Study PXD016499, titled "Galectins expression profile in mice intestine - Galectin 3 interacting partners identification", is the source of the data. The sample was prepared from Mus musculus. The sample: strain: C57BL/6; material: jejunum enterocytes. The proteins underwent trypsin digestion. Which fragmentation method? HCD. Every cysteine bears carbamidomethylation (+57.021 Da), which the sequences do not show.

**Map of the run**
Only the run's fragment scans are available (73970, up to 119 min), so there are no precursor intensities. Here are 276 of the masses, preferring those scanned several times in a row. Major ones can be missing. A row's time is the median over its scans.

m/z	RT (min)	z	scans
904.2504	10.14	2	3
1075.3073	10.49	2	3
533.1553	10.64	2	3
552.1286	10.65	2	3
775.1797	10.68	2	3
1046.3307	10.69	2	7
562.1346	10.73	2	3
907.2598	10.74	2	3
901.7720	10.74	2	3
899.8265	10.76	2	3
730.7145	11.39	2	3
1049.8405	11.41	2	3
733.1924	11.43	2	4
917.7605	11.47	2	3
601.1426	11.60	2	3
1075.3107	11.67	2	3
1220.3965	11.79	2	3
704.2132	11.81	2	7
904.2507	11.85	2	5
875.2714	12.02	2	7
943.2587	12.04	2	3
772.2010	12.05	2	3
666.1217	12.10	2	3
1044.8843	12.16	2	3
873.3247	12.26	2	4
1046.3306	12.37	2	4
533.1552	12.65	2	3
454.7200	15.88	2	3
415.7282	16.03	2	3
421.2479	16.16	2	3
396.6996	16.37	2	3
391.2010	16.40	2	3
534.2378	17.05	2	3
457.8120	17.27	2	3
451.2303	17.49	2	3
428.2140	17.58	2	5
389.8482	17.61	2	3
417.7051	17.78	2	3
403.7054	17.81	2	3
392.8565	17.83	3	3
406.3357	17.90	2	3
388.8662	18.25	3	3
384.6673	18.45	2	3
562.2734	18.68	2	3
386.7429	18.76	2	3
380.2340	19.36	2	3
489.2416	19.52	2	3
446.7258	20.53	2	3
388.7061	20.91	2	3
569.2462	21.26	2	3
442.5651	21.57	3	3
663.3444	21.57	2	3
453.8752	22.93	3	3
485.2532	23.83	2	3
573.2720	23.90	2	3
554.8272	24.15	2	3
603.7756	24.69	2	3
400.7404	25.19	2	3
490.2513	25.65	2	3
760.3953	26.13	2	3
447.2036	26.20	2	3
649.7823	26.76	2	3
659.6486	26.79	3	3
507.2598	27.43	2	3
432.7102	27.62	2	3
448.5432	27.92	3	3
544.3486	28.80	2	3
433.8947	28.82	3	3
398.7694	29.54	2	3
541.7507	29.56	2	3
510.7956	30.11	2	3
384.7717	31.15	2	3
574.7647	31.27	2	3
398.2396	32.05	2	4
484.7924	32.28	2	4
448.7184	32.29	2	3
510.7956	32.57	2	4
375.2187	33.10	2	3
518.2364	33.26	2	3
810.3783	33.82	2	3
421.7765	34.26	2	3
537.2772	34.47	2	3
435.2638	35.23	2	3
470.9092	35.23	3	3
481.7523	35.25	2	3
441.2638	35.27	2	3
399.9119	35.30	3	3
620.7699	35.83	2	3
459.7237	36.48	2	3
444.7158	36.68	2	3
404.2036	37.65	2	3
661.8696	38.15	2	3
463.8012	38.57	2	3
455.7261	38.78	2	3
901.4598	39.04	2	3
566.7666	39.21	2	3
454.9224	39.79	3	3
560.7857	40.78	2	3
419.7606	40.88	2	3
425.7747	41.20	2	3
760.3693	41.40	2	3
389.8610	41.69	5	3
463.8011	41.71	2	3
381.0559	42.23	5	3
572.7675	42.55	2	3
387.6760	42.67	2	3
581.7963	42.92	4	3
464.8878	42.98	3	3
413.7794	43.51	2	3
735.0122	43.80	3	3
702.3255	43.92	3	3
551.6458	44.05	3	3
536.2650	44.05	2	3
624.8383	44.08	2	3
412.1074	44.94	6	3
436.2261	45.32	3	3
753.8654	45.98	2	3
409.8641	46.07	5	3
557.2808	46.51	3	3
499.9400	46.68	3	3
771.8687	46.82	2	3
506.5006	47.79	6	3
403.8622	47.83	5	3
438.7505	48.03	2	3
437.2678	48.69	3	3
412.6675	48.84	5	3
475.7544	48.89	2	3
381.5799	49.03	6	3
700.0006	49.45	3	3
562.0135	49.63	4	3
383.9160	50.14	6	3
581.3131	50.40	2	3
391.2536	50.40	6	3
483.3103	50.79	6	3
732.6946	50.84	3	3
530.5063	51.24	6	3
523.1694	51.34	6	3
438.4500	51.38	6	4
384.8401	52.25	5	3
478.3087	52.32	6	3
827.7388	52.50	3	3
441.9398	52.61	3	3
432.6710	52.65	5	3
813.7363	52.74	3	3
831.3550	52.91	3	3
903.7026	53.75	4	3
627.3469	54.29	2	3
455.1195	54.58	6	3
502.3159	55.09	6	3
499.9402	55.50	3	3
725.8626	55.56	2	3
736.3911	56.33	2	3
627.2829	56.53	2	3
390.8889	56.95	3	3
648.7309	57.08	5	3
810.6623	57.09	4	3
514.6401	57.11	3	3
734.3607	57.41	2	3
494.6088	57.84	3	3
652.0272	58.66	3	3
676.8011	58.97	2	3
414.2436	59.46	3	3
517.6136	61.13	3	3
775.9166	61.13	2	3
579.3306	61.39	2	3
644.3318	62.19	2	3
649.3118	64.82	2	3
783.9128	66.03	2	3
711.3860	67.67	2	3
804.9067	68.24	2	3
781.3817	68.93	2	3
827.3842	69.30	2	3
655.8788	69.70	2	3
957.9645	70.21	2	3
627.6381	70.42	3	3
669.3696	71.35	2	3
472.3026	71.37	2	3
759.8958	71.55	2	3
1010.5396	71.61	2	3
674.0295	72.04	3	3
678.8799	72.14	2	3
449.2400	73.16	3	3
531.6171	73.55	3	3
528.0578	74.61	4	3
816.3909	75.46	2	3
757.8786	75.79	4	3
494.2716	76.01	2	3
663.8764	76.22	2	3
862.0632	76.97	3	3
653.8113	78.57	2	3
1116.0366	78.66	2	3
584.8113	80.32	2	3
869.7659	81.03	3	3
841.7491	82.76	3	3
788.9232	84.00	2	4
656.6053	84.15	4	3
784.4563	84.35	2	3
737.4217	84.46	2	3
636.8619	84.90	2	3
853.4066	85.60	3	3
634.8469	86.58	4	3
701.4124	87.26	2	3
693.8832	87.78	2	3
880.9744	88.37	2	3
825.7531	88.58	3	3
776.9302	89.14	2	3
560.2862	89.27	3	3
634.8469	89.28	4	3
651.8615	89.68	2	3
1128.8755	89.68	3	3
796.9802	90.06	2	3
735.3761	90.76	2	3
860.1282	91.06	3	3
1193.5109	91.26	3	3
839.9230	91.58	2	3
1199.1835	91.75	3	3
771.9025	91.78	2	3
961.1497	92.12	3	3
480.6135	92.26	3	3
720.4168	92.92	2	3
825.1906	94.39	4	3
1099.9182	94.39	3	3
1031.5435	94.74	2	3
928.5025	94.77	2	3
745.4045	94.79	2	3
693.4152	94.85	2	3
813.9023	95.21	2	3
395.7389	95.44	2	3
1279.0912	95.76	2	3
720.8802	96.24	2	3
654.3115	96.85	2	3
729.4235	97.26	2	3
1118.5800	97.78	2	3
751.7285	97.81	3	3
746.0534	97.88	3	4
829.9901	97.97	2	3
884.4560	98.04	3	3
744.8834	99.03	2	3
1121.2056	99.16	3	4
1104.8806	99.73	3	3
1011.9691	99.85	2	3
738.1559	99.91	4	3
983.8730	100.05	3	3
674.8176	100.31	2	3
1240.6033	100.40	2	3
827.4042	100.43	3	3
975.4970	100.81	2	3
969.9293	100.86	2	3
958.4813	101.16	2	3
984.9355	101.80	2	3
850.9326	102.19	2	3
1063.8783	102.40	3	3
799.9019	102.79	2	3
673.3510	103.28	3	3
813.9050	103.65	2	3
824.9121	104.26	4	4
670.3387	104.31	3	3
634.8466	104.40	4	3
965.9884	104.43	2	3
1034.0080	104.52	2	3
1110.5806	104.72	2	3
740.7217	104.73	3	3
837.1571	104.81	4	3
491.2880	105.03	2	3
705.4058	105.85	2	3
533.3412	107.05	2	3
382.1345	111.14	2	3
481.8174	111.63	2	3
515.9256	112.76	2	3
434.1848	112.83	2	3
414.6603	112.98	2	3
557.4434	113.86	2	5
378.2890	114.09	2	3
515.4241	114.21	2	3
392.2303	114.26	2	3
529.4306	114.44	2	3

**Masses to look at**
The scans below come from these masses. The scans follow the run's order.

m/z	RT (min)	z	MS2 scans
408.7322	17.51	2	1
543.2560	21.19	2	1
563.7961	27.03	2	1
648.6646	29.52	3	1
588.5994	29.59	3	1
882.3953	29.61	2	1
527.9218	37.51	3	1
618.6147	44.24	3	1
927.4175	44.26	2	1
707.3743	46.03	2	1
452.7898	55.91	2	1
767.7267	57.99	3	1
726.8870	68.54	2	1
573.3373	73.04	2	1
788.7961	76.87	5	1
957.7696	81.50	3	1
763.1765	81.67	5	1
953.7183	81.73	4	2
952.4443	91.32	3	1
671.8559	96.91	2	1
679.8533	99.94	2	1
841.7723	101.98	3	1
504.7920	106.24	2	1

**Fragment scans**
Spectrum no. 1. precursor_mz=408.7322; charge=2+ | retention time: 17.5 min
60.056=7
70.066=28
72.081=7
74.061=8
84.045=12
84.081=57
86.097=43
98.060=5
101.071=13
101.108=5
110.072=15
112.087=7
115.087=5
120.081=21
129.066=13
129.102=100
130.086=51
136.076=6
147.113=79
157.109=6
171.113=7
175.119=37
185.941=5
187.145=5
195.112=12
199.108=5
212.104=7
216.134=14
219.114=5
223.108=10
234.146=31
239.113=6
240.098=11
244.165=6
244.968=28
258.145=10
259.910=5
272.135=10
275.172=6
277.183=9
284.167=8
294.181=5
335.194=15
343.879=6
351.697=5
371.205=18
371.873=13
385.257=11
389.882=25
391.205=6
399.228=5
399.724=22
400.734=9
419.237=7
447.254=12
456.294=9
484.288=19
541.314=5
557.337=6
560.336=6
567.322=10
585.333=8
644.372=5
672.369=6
Assigned peaks:
- immonium T, 74.061
- immonium Q-NH3, 84.045
- immonium K-NH3, 84.081
- immonium L/I, 86.097
- a1, 101.071
- immonium K, 101.108
- y1-H2O, 129.102
- y1-NH3, 130.086
- y1, 147.113
- b2-H2O, 239.113
- b2-NH3, 240.098
- y2-NH3, 258.145
- y2, 275.172
- parent-H2O(2+), 399.724
- y4, 447.254
- y5, 560.336
Candidate peptides:
- QQITAQK, strong

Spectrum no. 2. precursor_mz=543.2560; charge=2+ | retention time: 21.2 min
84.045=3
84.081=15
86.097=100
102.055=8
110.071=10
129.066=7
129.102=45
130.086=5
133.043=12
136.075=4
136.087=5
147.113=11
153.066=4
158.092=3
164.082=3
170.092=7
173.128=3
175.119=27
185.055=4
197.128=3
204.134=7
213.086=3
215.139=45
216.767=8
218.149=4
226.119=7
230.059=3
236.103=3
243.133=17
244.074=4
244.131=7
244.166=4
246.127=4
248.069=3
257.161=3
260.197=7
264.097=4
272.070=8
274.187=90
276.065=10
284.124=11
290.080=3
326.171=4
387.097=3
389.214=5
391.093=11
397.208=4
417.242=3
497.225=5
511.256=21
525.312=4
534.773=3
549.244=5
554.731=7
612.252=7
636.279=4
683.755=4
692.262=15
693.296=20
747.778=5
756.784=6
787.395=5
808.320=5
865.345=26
Assigned peaks: nothing assigned
Candidate peptides: unassigned

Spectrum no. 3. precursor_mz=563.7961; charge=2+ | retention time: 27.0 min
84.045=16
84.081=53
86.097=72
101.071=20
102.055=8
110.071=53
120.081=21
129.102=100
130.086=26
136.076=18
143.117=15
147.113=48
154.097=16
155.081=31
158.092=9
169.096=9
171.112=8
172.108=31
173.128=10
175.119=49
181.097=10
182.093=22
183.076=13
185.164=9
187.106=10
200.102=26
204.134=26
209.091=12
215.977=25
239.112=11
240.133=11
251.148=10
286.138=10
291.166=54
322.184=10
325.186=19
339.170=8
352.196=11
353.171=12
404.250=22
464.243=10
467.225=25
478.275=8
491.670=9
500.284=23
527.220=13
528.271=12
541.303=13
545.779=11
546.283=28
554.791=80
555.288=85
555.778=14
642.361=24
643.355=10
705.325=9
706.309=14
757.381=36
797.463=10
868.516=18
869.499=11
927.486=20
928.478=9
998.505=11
Assigned peaks:
- immonium Q-NH3, 84.045
- immonium K-NH3, 84.081
- immonium L/I, 86.097
- a1, 101.071
- immonium H, 110.071
- y1-H2O, 129.102
- y1-NH3, 130.086
- internal GL-CO, 143.117
- y1, 147.113
- internal GL, 171.112
- a2, 172.108
- b2-H2O, 182.093
- b2-NH3, 183.076
- y2-NH3, 187.106
- b2, 200.102
- y2, 204.134
- b3-H2O, 239.112
- internal HL, 251.148
- internal GLD, 286.138
- y3, 291.166
- b4-H2O, 352.196
- b7-H2O(2+), 353.171
- y4, 404.250
- y9(2+), 464.243
- b5-H2O, 467.225
- y5, 541.303
- parent-H2O(2+), 554.791
- parent-NH3(2+), 555.288
- y6, 642.361
- b7-H2O, 705.325
- b7-NH3, 706.309
- y7, 757.381
- y9, 927.486
Candidate peptides:
- QAGLDTHLSGK, very strong

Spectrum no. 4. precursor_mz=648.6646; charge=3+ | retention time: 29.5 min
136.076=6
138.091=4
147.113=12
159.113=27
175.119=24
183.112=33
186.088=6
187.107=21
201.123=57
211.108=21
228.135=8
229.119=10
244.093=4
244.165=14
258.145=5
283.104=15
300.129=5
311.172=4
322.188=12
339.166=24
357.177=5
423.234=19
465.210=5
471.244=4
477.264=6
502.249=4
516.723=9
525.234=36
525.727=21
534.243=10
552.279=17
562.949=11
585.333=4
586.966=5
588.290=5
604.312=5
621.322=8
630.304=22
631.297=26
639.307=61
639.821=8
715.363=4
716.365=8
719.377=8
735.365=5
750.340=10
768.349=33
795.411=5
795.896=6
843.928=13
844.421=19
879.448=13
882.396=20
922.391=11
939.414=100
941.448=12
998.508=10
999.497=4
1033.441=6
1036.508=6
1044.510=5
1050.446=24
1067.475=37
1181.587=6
Assigned peaks:
- a2, 159.113
- y1, 175.119
- b2, 187.107
- b3, 258.145
- y5, 715.363
- y11(2+), 716.365
- y13(2+), 795.411
- y14(2+), 843.928
- y6, 844.421
- y15(2+), 879.448
- y8, 1044.510
- y9, 1181.587
Candidate peptides:
- SVAPTGHLHTVEFHQQR, very strong
Looks chimeric with: EVQGNESETFR (2+, m/z 648.30): b2 229.119, y2 322.188, b3 357.177, y3 423.234, y4 552.279, y5 639.307, y6 768.349, y7 882.396, y8 939.414, y9 1067.475

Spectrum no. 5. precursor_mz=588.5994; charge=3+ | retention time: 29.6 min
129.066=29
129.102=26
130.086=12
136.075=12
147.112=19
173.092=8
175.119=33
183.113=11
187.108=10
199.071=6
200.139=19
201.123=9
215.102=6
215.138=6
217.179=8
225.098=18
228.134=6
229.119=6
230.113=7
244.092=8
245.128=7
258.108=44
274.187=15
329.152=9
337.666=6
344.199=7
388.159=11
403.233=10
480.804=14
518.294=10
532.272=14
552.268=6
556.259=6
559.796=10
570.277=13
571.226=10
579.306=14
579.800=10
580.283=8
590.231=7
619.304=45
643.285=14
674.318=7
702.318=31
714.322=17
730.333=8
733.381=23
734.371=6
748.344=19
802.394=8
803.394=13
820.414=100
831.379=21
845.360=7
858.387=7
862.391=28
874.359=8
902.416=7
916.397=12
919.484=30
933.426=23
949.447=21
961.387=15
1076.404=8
Assigned peaks:
- immonium Y, 136.075
- y1, 175.119
- b2, 225.098
- y2, 274.187
- b3, 388.159
- y3, 403.233
- y4, 532.272
- b5-H2O, 571.226
- y5, 619.304
- b6, 702.318
- y6-H2O, 730.333
- y6, 748.344
- y7-NH3, 845.360
- y7, 862.391
- y8-NH3, 916.397
- y8, 933.426
Candidate peptides:
- SHYSNIEANESEEVR, very strong
Looks chimeric with: VDSCASMYSR (2+, m/z 588.24): b2 215.102, y5 643.285, y6 714.322, y7 874.359, y8 961.387

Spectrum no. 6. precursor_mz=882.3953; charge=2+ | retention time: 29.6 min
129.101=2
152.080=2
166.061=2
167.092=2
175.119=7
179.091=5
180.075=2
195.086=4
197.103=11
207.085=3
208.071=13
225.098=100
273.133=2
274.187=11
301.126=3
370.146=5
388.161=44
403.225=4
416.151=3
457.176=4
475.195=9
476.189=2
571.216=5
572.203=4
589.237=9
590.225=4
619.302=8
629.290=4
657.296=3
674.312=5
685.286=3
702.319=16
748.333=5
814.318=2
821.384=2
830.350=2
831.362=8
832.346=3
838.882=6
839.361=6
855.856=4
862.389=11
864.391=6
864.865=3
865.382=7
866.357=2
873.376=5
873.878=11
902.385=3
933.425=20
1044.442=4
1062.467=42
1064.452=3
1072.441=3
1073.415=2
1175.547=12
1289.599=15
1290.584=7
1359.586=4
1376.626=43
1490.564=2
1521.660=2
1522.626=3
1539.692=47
Same neutral mass as scan 5, in a different charge state and at about the same time. Recurring here: scan 5's b3, b6, y1, y2, y3, y5, y7 and y8.
Assigned peaks:
- y1, 175.119
- a2, 197.103
- b2-H2O, 207.085
- b2, 225.098
- internal HY-CO, 273.133
- y2, 274.187
- internal HY, 301.126
- b3-H2O, 370.146
- b3, 388.161
- y3, 403.225
- b4-H2O, 457.176
- b4, 475.195
- b5-NH3, 572.203
- b5, 589.237
- y5, 619.302
- b6-NH3, 685.286
- b6, 702.319
- b7, 831.362
- y14(2+), 838.882
- y7, 862.389
- parent-NH3(2+), 873.878
- y8, 933.425
- y9, 1062.467
- y10, 1175.547
- y11, 1289.599
- y12-NH3, 1359.586
- y12, 1376.626
- y13, 1539.692
Candidate peptides:
- SHYSNIEANESEEVR, very strong

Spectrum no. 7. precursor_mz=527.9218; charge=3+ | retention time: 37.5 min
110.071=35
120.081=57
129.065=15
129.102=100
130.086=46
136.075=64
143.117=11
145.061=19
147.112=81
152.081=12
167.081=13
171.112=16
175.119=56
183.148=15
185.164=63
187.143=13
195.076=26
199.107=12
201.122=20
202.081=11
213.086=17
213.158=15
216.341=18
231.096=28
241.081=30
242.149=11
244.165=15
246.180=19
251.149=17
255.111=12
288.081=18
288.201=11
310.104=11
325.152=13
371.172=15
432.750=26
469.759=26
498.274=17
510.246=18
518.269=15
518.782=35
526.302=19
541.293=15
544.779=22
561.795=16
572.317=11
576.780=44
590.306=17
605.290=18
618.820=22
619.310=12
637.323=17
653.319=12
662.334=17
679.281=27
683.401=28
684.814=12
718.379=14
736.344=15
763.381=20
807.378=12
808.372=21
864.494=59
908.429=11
Assigned peaks:
- immonium H, 110.071
- y1-H2O, 129.102
- y1-NH3, 130.086
- y1, 147.112
- internal SGG, 202.081
- a2, 231.096
- b2-H2O, 241.081
- y7(2+), 432.750
- y4, 526.302
- y10(2+), 561.795
- y11(2+), 590.306
- y12(2+), 618.820
- y5-NH3, 637.323
- y13(2+), 662.334
- y7, 864.494
Candidate peptides:
- EESGGGSNPLQHLEK, very strong

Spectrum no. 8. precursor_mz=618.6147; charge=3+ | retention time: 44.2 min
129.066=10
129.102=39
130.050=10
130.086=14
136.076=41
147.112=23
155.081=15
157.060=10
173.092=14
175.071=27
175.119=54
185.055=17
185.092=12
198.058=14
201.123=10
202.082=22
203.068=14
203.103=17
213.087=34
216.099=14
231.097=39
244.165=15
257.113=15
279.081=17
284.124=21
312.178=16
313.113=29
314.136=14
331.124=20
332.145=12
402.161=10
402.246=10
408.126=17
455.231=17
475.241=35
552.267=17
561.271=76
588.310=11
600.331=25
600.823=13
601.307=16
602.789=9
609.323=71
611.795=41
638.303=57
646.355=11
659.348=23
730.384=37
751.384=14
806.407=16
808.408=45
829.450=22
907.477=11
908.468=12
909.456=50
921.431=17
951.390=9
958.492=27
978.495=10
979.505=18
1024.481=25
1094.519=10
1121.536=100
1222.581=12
Assigned peaks:
- immonium Y, 136.076
- internal AT-H2O, 155.081
- internal AT, 173.092
- a2, 175.071
- y1, 175.119
- b2-H2O, 185.055
- internal PD-CO, 185.092
- b2, 203.068
- internal TE-CO, 203.103
- internal PD, 213.087
- internal SQ, 216.099
- internal TE, 231.097
- y2, 312.178
- b3-H2O, 313.113
- internal TPD, 314.136
- b3, 331.124
- internal TET, 332.145
- b4, 402.161
- y7(2+), 455.231
- y3, 475.241
- y9-H2O(2+), 552.267
- y9(2+), 561.271
- y10-H2O(2+), 602.789
- y10(2+), 611.795
- y4, 638.303
- y5, 751.384
- y6, 808.408
- y7, 909.456
- y8, 1024.481
- y9, 1121.536
- y10, 1222.581
Candidate peptides:
- DSQATETPDTGLYYHR, very strong

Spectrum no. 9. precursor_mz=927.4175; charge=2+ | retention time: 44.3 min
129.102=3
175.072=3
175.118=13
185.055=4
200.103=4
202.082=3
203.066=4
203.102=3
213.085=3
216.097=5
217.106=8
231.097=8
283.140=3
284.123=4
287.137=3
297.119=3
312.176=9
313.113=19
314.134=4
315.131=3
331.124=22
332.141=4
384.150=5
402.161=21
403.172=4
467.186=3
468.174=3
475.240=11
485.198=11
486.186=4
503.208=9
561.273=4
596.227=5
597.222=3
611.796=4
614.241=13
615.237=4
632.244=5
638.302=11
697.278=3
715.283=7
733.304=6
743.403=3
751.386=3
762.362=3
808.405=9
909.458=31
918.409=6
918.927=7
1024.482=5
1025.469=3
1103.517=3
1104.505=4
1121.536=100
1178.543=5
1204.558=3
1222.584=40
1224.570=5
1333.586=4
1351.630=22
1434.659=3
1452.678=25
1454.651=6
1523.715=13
The same neutral mass as scan 8, in a different charge state and at about the same time. Shared peaks include that scan's y5, y6, y7, y8, y9, y9(2+), y10 and y10(2+).
Assigned peaks:
- a2, 175.072
- y1, 175.118
- b2-H2O, 185.055
- internal QA, 200.103
- b2, 203.066
- internal TE-CO, 203.102
- internal PD, 213.085
- internal SQ, 216.097
- internal TE, 231.097
- internal SQA, 287.137
- y2, 312.176
- b3-H2O, 313.113
- internal TPD, 314.134
- b3, 331.124
- b4-H2O, 384.150
- b4, 402.161
- y3, 475.240
- b5-H2O, 485.198
- b5-NH3, 486.186
- b5, 503.208
- y9(2+), 561.273
- y10(2+), 611.796
- b6-H2O, 614.241
- b6, 632.244
- y4, 638.302
- b7-H2O, 715.283
- b7, 733.304
- y5, 751.386
- y13(2+), 762.362
- y6, 808.405
- y7, 909.458
- parent-H2O(2+), 918.409
- y8, 1024.482
- y9-H2O, 1103.517
- y9-NH3, 1104.505
- y9, 1121.536
- y10-H2O, 1204.558
- y10, 1222.584
- y11, 1351.630
- y12-H2O, 1434.659
- y12, 1452.678
- y13, 1523.715
Candidate peptides:
- DSQATETPDTGLYYHR, very strong

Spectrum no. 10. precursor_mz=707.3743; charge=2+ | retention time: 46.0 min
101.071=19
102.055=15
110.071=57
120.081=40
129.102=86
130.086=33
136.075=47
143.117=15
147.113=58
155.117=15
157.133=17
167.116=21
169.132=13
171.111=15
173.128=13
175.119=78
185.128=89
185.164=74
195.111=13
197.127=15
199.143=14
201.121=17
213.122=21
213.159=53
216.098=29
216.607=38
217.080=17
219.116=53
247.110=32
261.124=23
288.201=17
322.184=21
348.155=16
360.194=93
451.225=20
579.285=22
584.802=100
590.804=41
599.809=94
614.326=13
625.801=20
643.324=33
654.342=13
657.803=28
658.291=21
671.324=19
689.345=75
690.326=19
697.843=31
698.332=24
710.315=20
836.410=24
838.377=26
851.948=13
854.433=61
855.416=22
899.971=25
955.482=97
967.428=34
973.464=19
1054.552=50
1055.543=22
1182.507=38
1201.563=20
Assigned peaks:
- immonium H, 110.071
- y1-H2O, 129.102
- y1-NH3, 130.086
- y1, 147.113
- a2, 185.164
- y2-NH3, 201.121
- b2, 213.159
- b3, 360.194
- y8, 854.433
- y9, 955.482
- y10, 1054.552
Candidate peptides:
- VIM[Oxidation]VTGDH[Oxidation]PITAK, very weak
- VIM[Oxidation]VTGDHP[Oxidation]ITAK, very weak
These differ only in where the modification sits.

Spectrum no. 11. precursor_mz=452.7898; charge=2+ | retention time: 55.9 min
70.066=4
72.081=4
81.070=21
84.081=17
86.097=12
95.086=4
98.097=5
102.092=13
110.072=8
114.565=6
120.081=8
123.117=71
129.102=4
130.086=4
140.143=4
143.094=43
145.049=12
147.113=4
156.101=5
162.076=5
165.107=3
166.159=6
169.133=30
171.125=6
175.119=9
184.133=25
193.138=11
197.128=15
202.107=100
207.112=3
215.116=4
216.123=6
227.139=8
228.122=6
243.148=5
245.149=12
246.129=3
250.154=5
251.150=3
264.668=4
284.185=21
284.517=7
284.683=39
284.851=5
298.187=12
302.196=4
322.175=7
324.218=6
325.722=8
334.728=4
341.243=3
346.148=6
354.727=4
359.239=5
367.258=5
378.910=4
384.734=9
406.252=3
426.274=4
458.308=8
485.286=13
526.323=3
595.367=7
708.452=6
Assigned peaks:
- a1, 70.066
- immonium V, 72.081
- immonium L/I, 86.097
- immonium H, 110.072
- a2, 169.133
- y1, 175.119
- b2, 197.128
- b5-H2O(2+), 264.668
- y5(2+), 298.187
- y6(2+), 354.727
- y3, 359.239
- y4, 458.308
- y5, 595.367
- y6, 708.452
Candidate peptides:
- [Delta:H(2)C(2)]-AVLHVALR, weak

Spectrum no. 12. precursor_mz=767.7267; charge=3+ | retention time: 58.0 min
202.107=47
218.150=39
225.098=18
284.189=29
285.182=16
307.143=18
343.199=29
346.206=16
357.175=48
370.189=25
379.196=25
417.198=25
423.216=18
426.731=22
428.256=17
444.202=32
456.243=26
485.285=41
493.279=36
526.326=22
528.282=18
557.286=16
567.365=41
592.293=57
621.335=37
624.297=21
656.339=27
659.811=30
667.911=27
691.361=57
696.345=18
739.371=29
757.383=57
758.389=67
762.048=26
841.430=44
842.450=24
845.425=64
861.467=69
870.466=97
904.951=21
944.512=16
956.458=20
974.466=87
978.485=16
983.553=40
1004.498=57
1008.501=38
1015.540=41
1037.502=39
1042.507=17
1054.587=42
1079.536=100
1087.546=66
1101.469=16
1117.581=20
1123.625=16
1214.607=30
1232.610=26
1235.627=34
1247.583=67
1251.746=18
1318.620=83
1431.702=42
Assigned peaks:
- y2, 218.150
- internal SH, 225.098
- b3, 343.199
- y3, 346.206
- b7-H2O(2+), 370.189
- b7(2+), 379.196
- y7(2+), 423.216
- b8-H2O(2+), 426.731
- y4, 493.279
- b5, 528.282
- y5, 621.335
- y10(2+), 624.297
- b6, 656.339
- y11(2+), 659.811
- b7-H2O, 739.371
- b7, 757.383
- y6, 758.389
- parent-NH3(3+), 762.048
- y7, 845.425
- b8, 870.466
- b16(2+), 904.951
- y8-H2O, 956.458
- y8, 974.466
- b17(2+), 978.485
- b9, 983.553
- y18(2+), 1037.502
- b18(2+), 1042.507
- b10, 1054.587
- y9, 1087.546
- b11, 1214.607
- y10, 1247.583
- y11, 1318.620
- y12, 1431.702
Candidate peptides:
- KVDGQQTIIACIESHQFQAK, very strong
Looks chimeric with: ADIGVAM[Oxidation]GIVGSDVSK (2+, m/z 767.89): b4 357.175, b5 456.243, y6 592.293, y7 691.361, y9 861.467, y10 1008.501, y11 1079.536, y13 1235.627

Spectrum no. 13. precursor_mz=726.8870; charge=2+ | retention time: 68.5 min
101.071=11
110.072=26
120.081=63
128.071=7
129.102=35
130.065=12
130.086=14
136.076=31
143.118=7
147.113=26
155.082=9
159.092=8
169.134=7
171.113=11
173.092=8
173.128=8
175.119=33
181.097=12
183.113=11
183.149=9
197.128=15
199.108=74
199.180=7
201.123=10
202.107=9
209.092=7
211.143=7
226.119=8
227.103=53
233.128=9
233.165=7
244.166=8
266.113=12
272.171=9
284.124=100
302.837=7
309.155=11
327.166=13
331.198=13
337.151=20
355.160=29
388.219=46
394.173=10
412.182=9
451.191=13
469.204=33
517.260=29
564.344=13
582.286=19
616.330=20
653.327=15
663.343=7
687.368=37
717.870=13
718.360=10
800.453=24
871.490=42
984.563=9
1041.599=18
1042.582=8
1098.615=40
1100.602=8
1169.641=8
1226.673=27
Assigned peaks:
- a1, 128.071
- y1-H2O, 129.102
- y1-NH3, 130.086
- internal GL-CO, 143.118
- y1, 147.113
- internal GP, 155.082
- internal GL, 171.113
- a2, 199.108
- b2-H2O, 209.092
- b2, 227.103
- b3-H2O, 266.113
- b3, 284.124
- a4, 327.166
- y3, 331.198
- b4-H2O, 337.151
- b4, 355.160
- y4, 388.219
- b5-H2O, 394.173
- b5, 412.182
- b6-H2O, 451.191
- b6, 469.204
- y5, 517.260
- b7, 582.286
- y6, 616.330
- b8, 653.327
- y7, 687.368
- y8, 800.453
- y9, 871.490
- y10, 984.563
- y11, 1041.599
- y12, 1098.615
- y13, 1169.641
- y14, 1226.673
Candidate peptides:
- [Delta:H(2)C(2)]-EAGAGGLAIAVEGPSK, moderate

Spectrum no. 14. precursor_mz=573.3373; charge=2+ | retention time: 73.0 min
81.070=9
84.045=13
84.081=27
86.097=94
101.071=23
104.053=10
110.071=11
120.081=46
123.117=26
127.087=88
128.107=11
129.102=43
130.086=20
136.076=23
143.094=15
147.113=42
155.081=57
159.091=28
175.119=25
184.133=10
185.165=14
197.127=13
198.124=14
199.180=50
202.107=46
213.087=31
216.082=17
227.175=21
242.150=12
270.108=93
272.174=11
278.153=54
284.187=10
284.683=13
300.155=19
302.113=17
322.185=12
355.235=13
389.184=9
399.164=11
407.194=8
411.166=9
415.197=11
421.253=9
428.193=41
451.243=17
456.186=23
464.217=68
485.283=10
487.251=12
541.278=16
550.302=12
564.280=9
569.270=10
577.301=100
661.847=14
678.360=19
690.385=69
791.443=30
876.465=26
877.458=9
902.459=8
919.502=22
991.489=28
Assigned peaks:
- immonium E-H2O, 84.045
- immonium L/I, 86.097
- immonium Q, 101.071
- immonium F, 120.081
- y1, 175.119
- a2, 199.180
- b2, 227.175
- y2, 322.185
- b3, 355.235
- y3, 421.253
- y7-H2O(2+), 451.243
- y4, 550.302
- y5, 678.360
- y6, 791.443
- y7-NH3, 902.459
- y7, 919.502
Candidate peptides:
- LLQLQEVFR, very strong
Looks chimeric with: GPDWILGEMK (2+, m/z 573.29): y1 147.113, b2 155.081, b3 270.108, y2 278.153, y3 407.194, b4 456.186, y4 464.217, b5 569.270, y5 577.301, y6 690.385, y7 876.465, y8 991.489

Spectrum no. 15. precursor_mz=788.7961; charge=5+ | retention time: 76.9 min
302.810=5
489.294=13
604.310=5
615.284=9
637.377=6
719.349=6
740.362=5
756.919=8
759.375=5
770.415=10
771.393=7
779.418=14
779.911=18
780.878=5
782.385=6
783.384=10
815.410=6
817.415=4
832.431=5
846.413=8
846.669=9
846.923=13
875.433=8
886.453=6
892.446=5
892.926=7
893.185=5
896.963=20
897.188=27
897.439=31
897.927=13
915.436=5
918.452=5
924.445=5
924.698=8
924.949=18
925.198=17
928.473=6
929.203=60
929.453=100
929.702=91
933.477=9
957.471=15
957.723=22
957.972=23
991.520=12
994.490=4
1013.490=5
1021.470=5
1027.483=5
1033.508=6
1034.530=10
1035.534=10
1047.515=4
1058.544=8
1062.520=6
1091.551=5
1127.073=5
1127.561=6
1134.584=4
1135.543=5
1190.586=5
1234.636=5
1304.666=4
Assigned peaks:
- y3, 489.294
- y4, 604.310
- y5, 719.349
- b14-NH3(2+), 771.393
- b14(2+), 779.911
- y6-NH3, 815.410
- y6, 832.431
- y7, 933.477
- y15-NH3(2+), 957.471
- y15-NH3(2+) isotope, 957.972
- y17(2+), 1058.544
- y8, 1062.520
- y18(2+), 1127.073
- y9, 1190.586
Candidate peptides:
- LLESDSRPQNLFSAEHGQEQLKELQETLDDWRK, strong

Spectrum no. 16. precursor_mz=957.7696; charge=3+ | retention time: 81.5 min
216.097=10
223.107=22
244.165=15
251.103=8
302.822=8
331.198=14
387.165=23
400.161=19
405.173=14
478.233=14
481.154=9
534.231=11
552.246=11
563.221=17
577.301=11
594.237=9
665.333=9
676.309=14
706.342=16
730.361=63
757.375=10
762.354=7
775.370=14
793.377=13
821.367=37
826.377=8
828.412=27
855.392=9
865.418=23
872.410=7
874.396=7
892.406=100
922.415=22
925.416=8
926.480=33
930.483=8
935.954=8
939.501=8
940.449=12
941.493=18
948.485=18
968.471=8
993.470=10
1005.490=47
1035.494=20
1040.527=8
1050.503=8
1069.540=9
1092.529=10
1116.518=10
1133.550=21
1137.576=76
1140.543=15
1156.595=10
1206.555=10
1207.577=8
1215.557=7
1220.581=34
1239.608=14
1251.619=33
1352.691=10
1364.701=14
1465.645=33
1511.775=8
Assigned peaks:
- internal SQ, 216.097
- a2, 223.107
- y2, 244.165
- b2, 251.103
- y3, 331.198
- y4, 478.233
- b4, 481.154
- y5, 577.301
- b5, 594.237
- y6, 706.342
- y7-CH4SO, 757.375
- b7-H2O, 775.370
- b7, 793.377
- y7, 821.367
- y8-CH4SO, 828.412
- y8-H2O, 874.396
- y8, 892.406
- b8, 922.415
- y9-CH4SO, 941.493
- y9, 1005.490
- b9, 1035.494
- b10, 1092.529
- y10-NH3, 1116.518
- y10, 1133.550
- b11, 1206.555
- y11, 1220.581
- b14, 1465.645
Candidate peptides:
- SYDDLKAELGNSGDWSQIADEVM[Oxidation]SPK, very strong
Looks chimeric with: EFQFLNPNPVPEDLEK (2+, m/z 958.48): b3 405.173, b4 552.246, b5 665.333, y6 730.361, y8 926.480, y9 1040.527, y10 1137.576, y11 1251.619, y12 1364.701, y13 1511.775

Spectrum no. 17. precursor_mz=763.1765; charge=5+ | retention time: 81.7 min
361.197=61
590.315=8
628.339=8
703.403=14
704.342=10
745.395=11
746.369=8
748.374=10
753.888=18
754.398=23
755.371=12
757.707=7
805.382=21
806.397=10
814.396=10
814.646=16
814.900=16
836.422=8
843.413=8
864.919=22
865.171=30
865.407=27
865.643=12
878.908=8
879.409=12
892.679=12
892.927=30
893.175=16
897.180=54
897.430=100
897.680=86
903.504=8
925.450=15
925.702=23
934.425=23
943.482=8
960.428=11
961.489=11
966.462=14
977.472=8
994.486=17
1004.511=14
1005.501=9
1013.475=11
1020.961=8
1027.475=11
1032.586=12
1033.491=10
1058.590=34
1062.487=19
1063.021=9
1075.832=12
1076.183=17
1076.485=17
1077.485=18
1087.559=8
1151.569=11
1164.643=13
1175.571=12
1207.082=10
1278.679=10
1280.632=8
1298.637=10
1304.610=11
Against scan 15, this peptide measures about 128.10 Da lighter. Shifted by that mass: that scan's y3 to 361.197 (y2 here), y6 to 704.342 (y5 here), y7 to 805.382 (y6 here), y8 to 934.425 (y7 here), y9 to 1062.487 (y8 here).
Assigned peaks:
- y2, 361.197
- y5, 704.342
- y6, 805.382
- y7, 934.425
- y16(2+), 994.486
- b18(2+), 1005.501
- y8, 1062.487
- y17(2+), 1063.021
- y9, 1175.571
- y10, 1304.610
Candidate peptides:
- LLESDSRPQNLFSAEHGQEQLKELQETLDDWR, strong

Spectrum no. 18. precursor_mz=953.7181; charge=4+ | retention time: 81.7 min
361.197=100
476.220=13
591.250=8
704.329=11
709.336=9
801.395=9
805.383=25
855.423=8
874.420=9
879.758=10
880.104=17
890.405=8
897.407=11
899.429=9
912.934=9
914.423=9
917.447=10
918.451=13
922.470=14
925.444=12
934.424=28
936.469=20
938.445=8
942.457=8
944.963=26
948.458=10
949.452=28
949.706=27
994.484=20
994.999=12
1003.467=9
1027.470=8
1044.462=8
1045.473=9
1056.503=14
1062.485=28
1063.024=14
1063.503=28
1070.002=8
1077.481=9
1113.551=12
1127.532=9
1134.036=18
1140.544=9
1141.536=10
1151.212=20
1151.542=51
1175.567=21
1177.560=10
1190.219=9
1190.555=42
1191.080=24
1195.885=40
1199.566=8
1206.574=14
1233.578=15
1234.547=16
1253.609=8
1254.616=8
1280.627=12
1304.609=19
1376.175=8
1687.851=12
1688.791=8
The same neutral mass as scan 17, in a different charge state and at about the same time. Shared peaks include scan 17's y5, y6, y7, y8, y9, y10, y16(2+) and y17(2+).
Assigned peaks:
- y2, 361.197
- y3, 476.220
- y4, 591.250
- y5, 704.329
- b7, 801.395
- y6, 805.383
- b23(3+), 879.758
- b16(2+), 912.934
- b24(3+), 917.447
- y31(4+), 925.444
- y7, 934.424
- parent-NH3(4+), 949.452
- parent-NH3(4+) isotope, 949.706
- y16(2+), 994.484
- y8-H2O, 1044.462
- y8-NH3, 1045.473
- y26(3+), 1056.503
- y8, 1062.485
- y17(2+), 1063.024
- b19(2+), 1070.002
- y18(2+), 1127.532
- b20(2+), 1134.036
- b10, 1140.544
- b30(3+), 1151.212
- b30(3+) isotope, 1151.542
- y9, 1175.567
- b21(2+), 1190.555
- y30(3+), 1195.885
- y20(2+), 1206.574
- y31(3+), 1233.578
- b22(2+), 1254.616
- y10, 1304.609
- b15, 1687.851
Candidate peptides:
- LLESDSRPQNLFSAEHGQEQLKELQETLDDWR, very strong

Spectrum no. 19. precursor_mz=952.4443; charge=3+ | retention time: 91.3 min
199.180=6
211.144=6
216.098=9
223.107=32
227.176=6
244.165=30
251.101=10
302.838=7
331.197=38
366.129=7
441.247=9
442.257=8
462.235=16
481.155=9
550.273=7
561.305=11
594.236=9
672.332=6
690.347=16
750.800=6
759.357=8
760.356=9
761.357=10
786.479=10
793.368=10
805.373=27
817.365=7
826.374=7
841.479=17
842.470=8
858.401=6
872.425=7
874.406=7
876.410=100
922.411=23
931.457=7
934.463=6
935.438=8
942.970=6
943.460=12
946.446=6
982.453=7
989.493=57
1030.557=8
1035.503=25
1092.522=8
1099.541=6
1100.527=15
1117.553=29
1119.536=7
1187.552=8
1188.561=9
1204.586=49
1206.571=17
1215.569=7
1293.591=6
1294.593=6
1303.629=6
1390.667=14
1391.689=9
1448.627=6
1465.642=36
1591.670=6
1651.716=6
Relative to scan 16, the neutral mass is about 15.98 Da lighter. Shared peaks include that scan's b7, b8, b9, b10, b11, b14, y2 and y3. Shifted by that mass: that scan's y7 to 805.373, y8 to 876.410, y9 to 989.493, y10 to 1117.553, y11 to 1204.586.
Assigned peaks:
- internal SQ, 216.098
- a2, 223.107
- y2, 244.165
- b2, 251.101
- y3, 331.197
- b3, 366.129
- y4, 462.235
- b4, 481.155
- y10-H2O(2+), 550.273
- y5, 561.305
- b5, 594.236
- y6-H2O, 672.332
- y6, 690.347
- b7, 793.368
- y7, 805.373
- b15-H2O(2+), 817.365
- y8-H2O, 858.401
- y8, 876.410
- b8, 922.411
- y9, 989.493
- b9, 1035.503
- b10, 1092.522
- y10-H2O, 1099.541
- y10-NH3, 1100.527
- y10, 1117.553
- y11-NH3, 1187.552
- b11-H2O, 1188.561
- y11, 1204.586
- b11, 1206.571
- b12, 1293.591
- y24-NH3(2+), 1294.593
- y12, 1390.667
- b14-NH3, 1448.627
- b14, 1465.642
- b15, 1651.716
Candidate peptides:
- SYDDLKAELGNSGDWSQIADEVMSPK, very strong

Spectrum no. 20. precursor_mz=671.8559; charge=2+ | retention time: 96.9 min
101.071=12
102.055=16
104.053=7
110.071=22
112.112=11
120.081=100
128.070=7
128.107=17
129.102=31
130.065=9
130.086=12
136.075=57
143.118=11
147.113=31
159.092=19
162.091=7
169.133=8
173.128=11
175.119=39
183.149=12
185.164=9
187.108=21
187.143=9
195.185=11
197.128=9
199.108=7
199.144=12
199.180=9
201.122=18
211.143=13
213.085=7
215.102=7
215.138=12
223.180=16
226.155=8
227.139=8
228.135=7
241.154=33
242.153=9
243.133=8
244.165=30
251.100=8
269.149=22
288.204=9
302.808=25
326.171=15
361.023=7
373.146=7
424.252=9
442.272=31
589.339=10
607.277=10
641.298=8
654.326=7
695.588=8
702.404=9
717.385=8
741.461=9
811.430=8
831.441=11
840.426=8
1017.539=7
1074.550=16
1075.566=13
Assigned peaks:
- immonium E, 102.055
- a1, 112.112
- immonium F, 120.081
- y1-H2O, 129.102
- y1-NH3, 130.086
- y1, 147.113
- immonium W, 159.092
- y2-H2O, 226.155
- y2-NH3, 227.139
- a2, 241.154
- y2, 244.165
- b2, 269.149
- b3, 326.171
- y4-H2O, 424.252
- y4, 442.272
- y5, 589.339
- b5, 641.298
- y8, 1017.539
- y9, 1074.550
Candidate peptides:
- [Delta:H(2)C(2)]-LEGWELFPTPK, strong

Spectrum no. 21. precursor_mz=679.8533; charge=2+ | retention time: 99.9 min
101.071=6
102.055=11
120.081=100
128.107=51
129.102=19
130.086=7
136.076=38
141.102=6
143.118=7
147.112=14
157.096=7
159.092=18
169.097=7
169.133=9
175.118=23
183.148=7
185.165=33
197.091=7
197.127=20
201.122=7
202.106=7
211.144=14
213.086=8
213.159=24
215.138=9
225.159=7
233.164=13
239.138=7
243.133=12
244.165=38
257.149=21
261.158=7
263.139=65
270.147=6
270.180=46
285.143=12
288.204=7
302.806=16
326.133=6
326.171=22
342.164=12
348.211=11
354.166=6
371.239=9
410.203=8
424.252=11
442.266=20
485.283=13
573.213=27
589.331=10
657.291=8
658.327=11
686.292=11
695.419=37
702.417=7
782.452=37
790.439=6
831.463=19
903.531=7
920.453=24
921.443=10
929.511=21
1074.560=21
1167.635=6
Compared with scan 20, this peptide measures about 15.99 Da heavier. The peaks in common include scan 20's y1, y2, y4, y5 and y9. Shifted by that mass: that scan's b2 to 285.143, b3 to 342.164, b5 to 657.291.
Assigned peaks:
- immonium E, 102.055
- immonium F, 120.081
- a1, 128.107
- y1-H2O, 129.102
- y1-NH3, 130.086
- y1, 147.112
- immonium W, 159.092
- y2, 244.165
- a2, 257.149
- b2, 285.143
- b3, 342.164
- y4-H2O, 424.252
- y4, 442.266
- y5, 589.331
- b5, 657.291
- y6, 702.417
- y7, 831.463
- y9, 1074.560
Candidate peptides:
- [Acetyl]-LEGWELFPTPK, strong

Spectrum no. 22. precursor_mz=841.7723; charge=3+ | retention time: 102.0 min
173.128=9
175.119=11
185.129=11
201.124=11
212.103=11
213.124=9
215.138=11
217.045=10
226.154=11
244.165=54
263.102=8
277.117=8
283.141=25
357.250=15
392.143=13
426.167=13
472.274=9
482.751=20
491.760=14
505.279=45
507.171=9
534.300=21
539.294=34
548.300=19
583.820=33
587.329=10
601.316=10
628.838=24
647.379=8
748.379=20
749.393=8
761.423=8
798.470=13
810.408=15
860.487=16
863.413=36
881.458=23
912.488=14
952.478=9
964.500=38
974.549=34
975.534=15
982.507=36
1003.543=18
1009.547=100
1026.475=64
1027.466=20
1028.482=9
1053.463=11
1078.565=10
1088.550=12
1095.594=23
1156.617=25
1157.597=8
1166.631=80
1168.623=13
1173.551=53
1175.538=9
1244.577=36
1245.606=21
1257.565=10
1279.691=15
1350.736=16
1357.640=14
Assigned peaks:
- internal LA, 185.129
- internal TL, 215.138
- y2-H2O, 226.154
- y2, 244.165
- internal DF, 263.102
- internal FE, 277.117
- y3, 357.250
- internal DFE, 392.143
- internal FYD, 426.167
- y4, 472.274
- b11-H2O(2+), 482.751
- b11(2+), 491.760
- internal DFED, 507.171
- b12-H2O(2+), 539.294
- b12(2+), 548.300
- b13(2+), 583.820
- y5, 601.316
- y6, 748.379
- y7, 863.413
- b10, 881.458
- b11-H2O, 964.500
- b11, 982.507
- y8, 1026.475
- b12, 1095.594
- b13, 1166.631
- y9, 1173.551
- y10, 1244.577
- b14, 1279.691
- b15, 1350.736
- y11, 1357.640
Candidate peptides:
- AGLVAGHGFATLALAFYDFEDLPK, very strong

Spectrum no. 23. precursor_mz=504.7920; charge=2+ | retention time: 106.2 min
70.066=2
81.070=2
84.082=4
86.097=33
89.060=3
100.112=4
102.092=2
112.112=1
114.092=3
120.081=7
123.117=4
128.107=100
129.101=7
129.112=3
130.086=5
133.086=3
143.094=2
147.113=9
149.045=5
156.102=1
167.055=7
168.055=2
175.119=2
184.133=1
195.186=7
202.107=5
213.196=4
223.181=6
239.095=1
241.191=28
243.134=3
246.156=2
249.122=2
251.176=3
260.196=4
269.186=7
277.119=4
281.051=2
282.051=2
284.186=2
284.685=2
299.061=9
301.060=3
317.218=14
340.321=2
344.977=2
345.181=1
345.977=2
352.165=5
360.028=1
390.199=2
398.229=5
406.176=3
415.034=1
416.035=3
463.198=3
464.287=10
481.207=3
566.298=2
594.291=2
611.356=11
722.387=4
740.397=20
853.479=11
Assigned peaks:
- immonium K-NH3, 84.082
- immonium L/I, 86.097
- immonium F, 120.081
- a1, 128.107
- y1-H2O, 129.101
- a1 isotope, 129.112
- y1-NH3, 130.086
- y1, 147.113
- b1, 156.102
- a2, 241.191
- internal LE, 243.134
- internal EF-CO, 249.122
- b2-H2O, 251.176
- y2, 260.196
- b2, 269.186
- internal EF, 277.119
- y3, 317.218
- internal FFG, 352.165
- internal LEF, 390.199
- b3, 398.229
- y4, 464.287
- internal EFFG, 481.207
- y5, 611.356
- y6-H2O, 722.387
- y6, 740.397
- y7, 853.479
Candidate peptides:
- [Acetyl]-ILEFFGLK, strong

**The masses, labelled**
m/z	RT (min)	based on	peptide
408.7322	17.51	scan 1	QQITAQK
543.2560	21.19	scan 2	no label
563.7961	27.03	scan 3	QAGLDTHLSGK
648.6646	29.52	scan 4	SVAPTGHLHTVEFHQQR
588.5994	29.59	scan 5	SHYSNIEANESEEVR
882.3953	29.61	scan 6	SHYSNIEANESEEVR
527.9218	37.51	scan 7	EESGGGSNPLQHLEK
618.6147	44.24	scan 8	DSQATETPDTGLYYHR
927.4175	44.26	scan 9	DSQATETPDTGLYYHR
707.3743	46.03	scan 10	VIM[Oxidation]VTGDH[Oxidation]PITAK (only a guess)
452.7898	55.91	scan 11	[Delta:H(2)C(2)]-AVLHVALR (uncertain)
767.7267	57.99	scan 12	KVDGQQTIIACIESHQFQAK
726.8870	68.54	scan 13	[Delta:H(2)C(2)]-EAGAGGLAIAVEGPSK (uncertain)
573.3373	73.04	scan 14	LLQLQEVFR
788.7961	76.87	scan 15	LLESDSRPQNLFSAEHGQEQLKELQETLDDWRK
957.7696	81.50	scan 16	SYDDLKAELGNSGDWSQIADEVM[Oxidation]SPK
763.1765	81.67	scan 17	LLESDSRPQNLFSAEHGQEQLKELQETLDDWR
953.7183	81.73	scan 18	LLESDSRPQNLFSAEHGQEQLKELQETLDDWR
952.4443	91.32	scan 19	SYDDLKAELGNSGDWSQIADEVMSPK
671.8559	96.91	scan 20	[Delta:H(2)C(2)]-LEGWELFPTPK
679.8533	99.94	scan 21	[Acetyl]-LEGWELFPTPK
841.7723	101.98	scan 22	AGLVAGHGFATLALAFYDFEDLPK
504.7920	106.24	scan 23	[Acetyl]-ILEFFGLK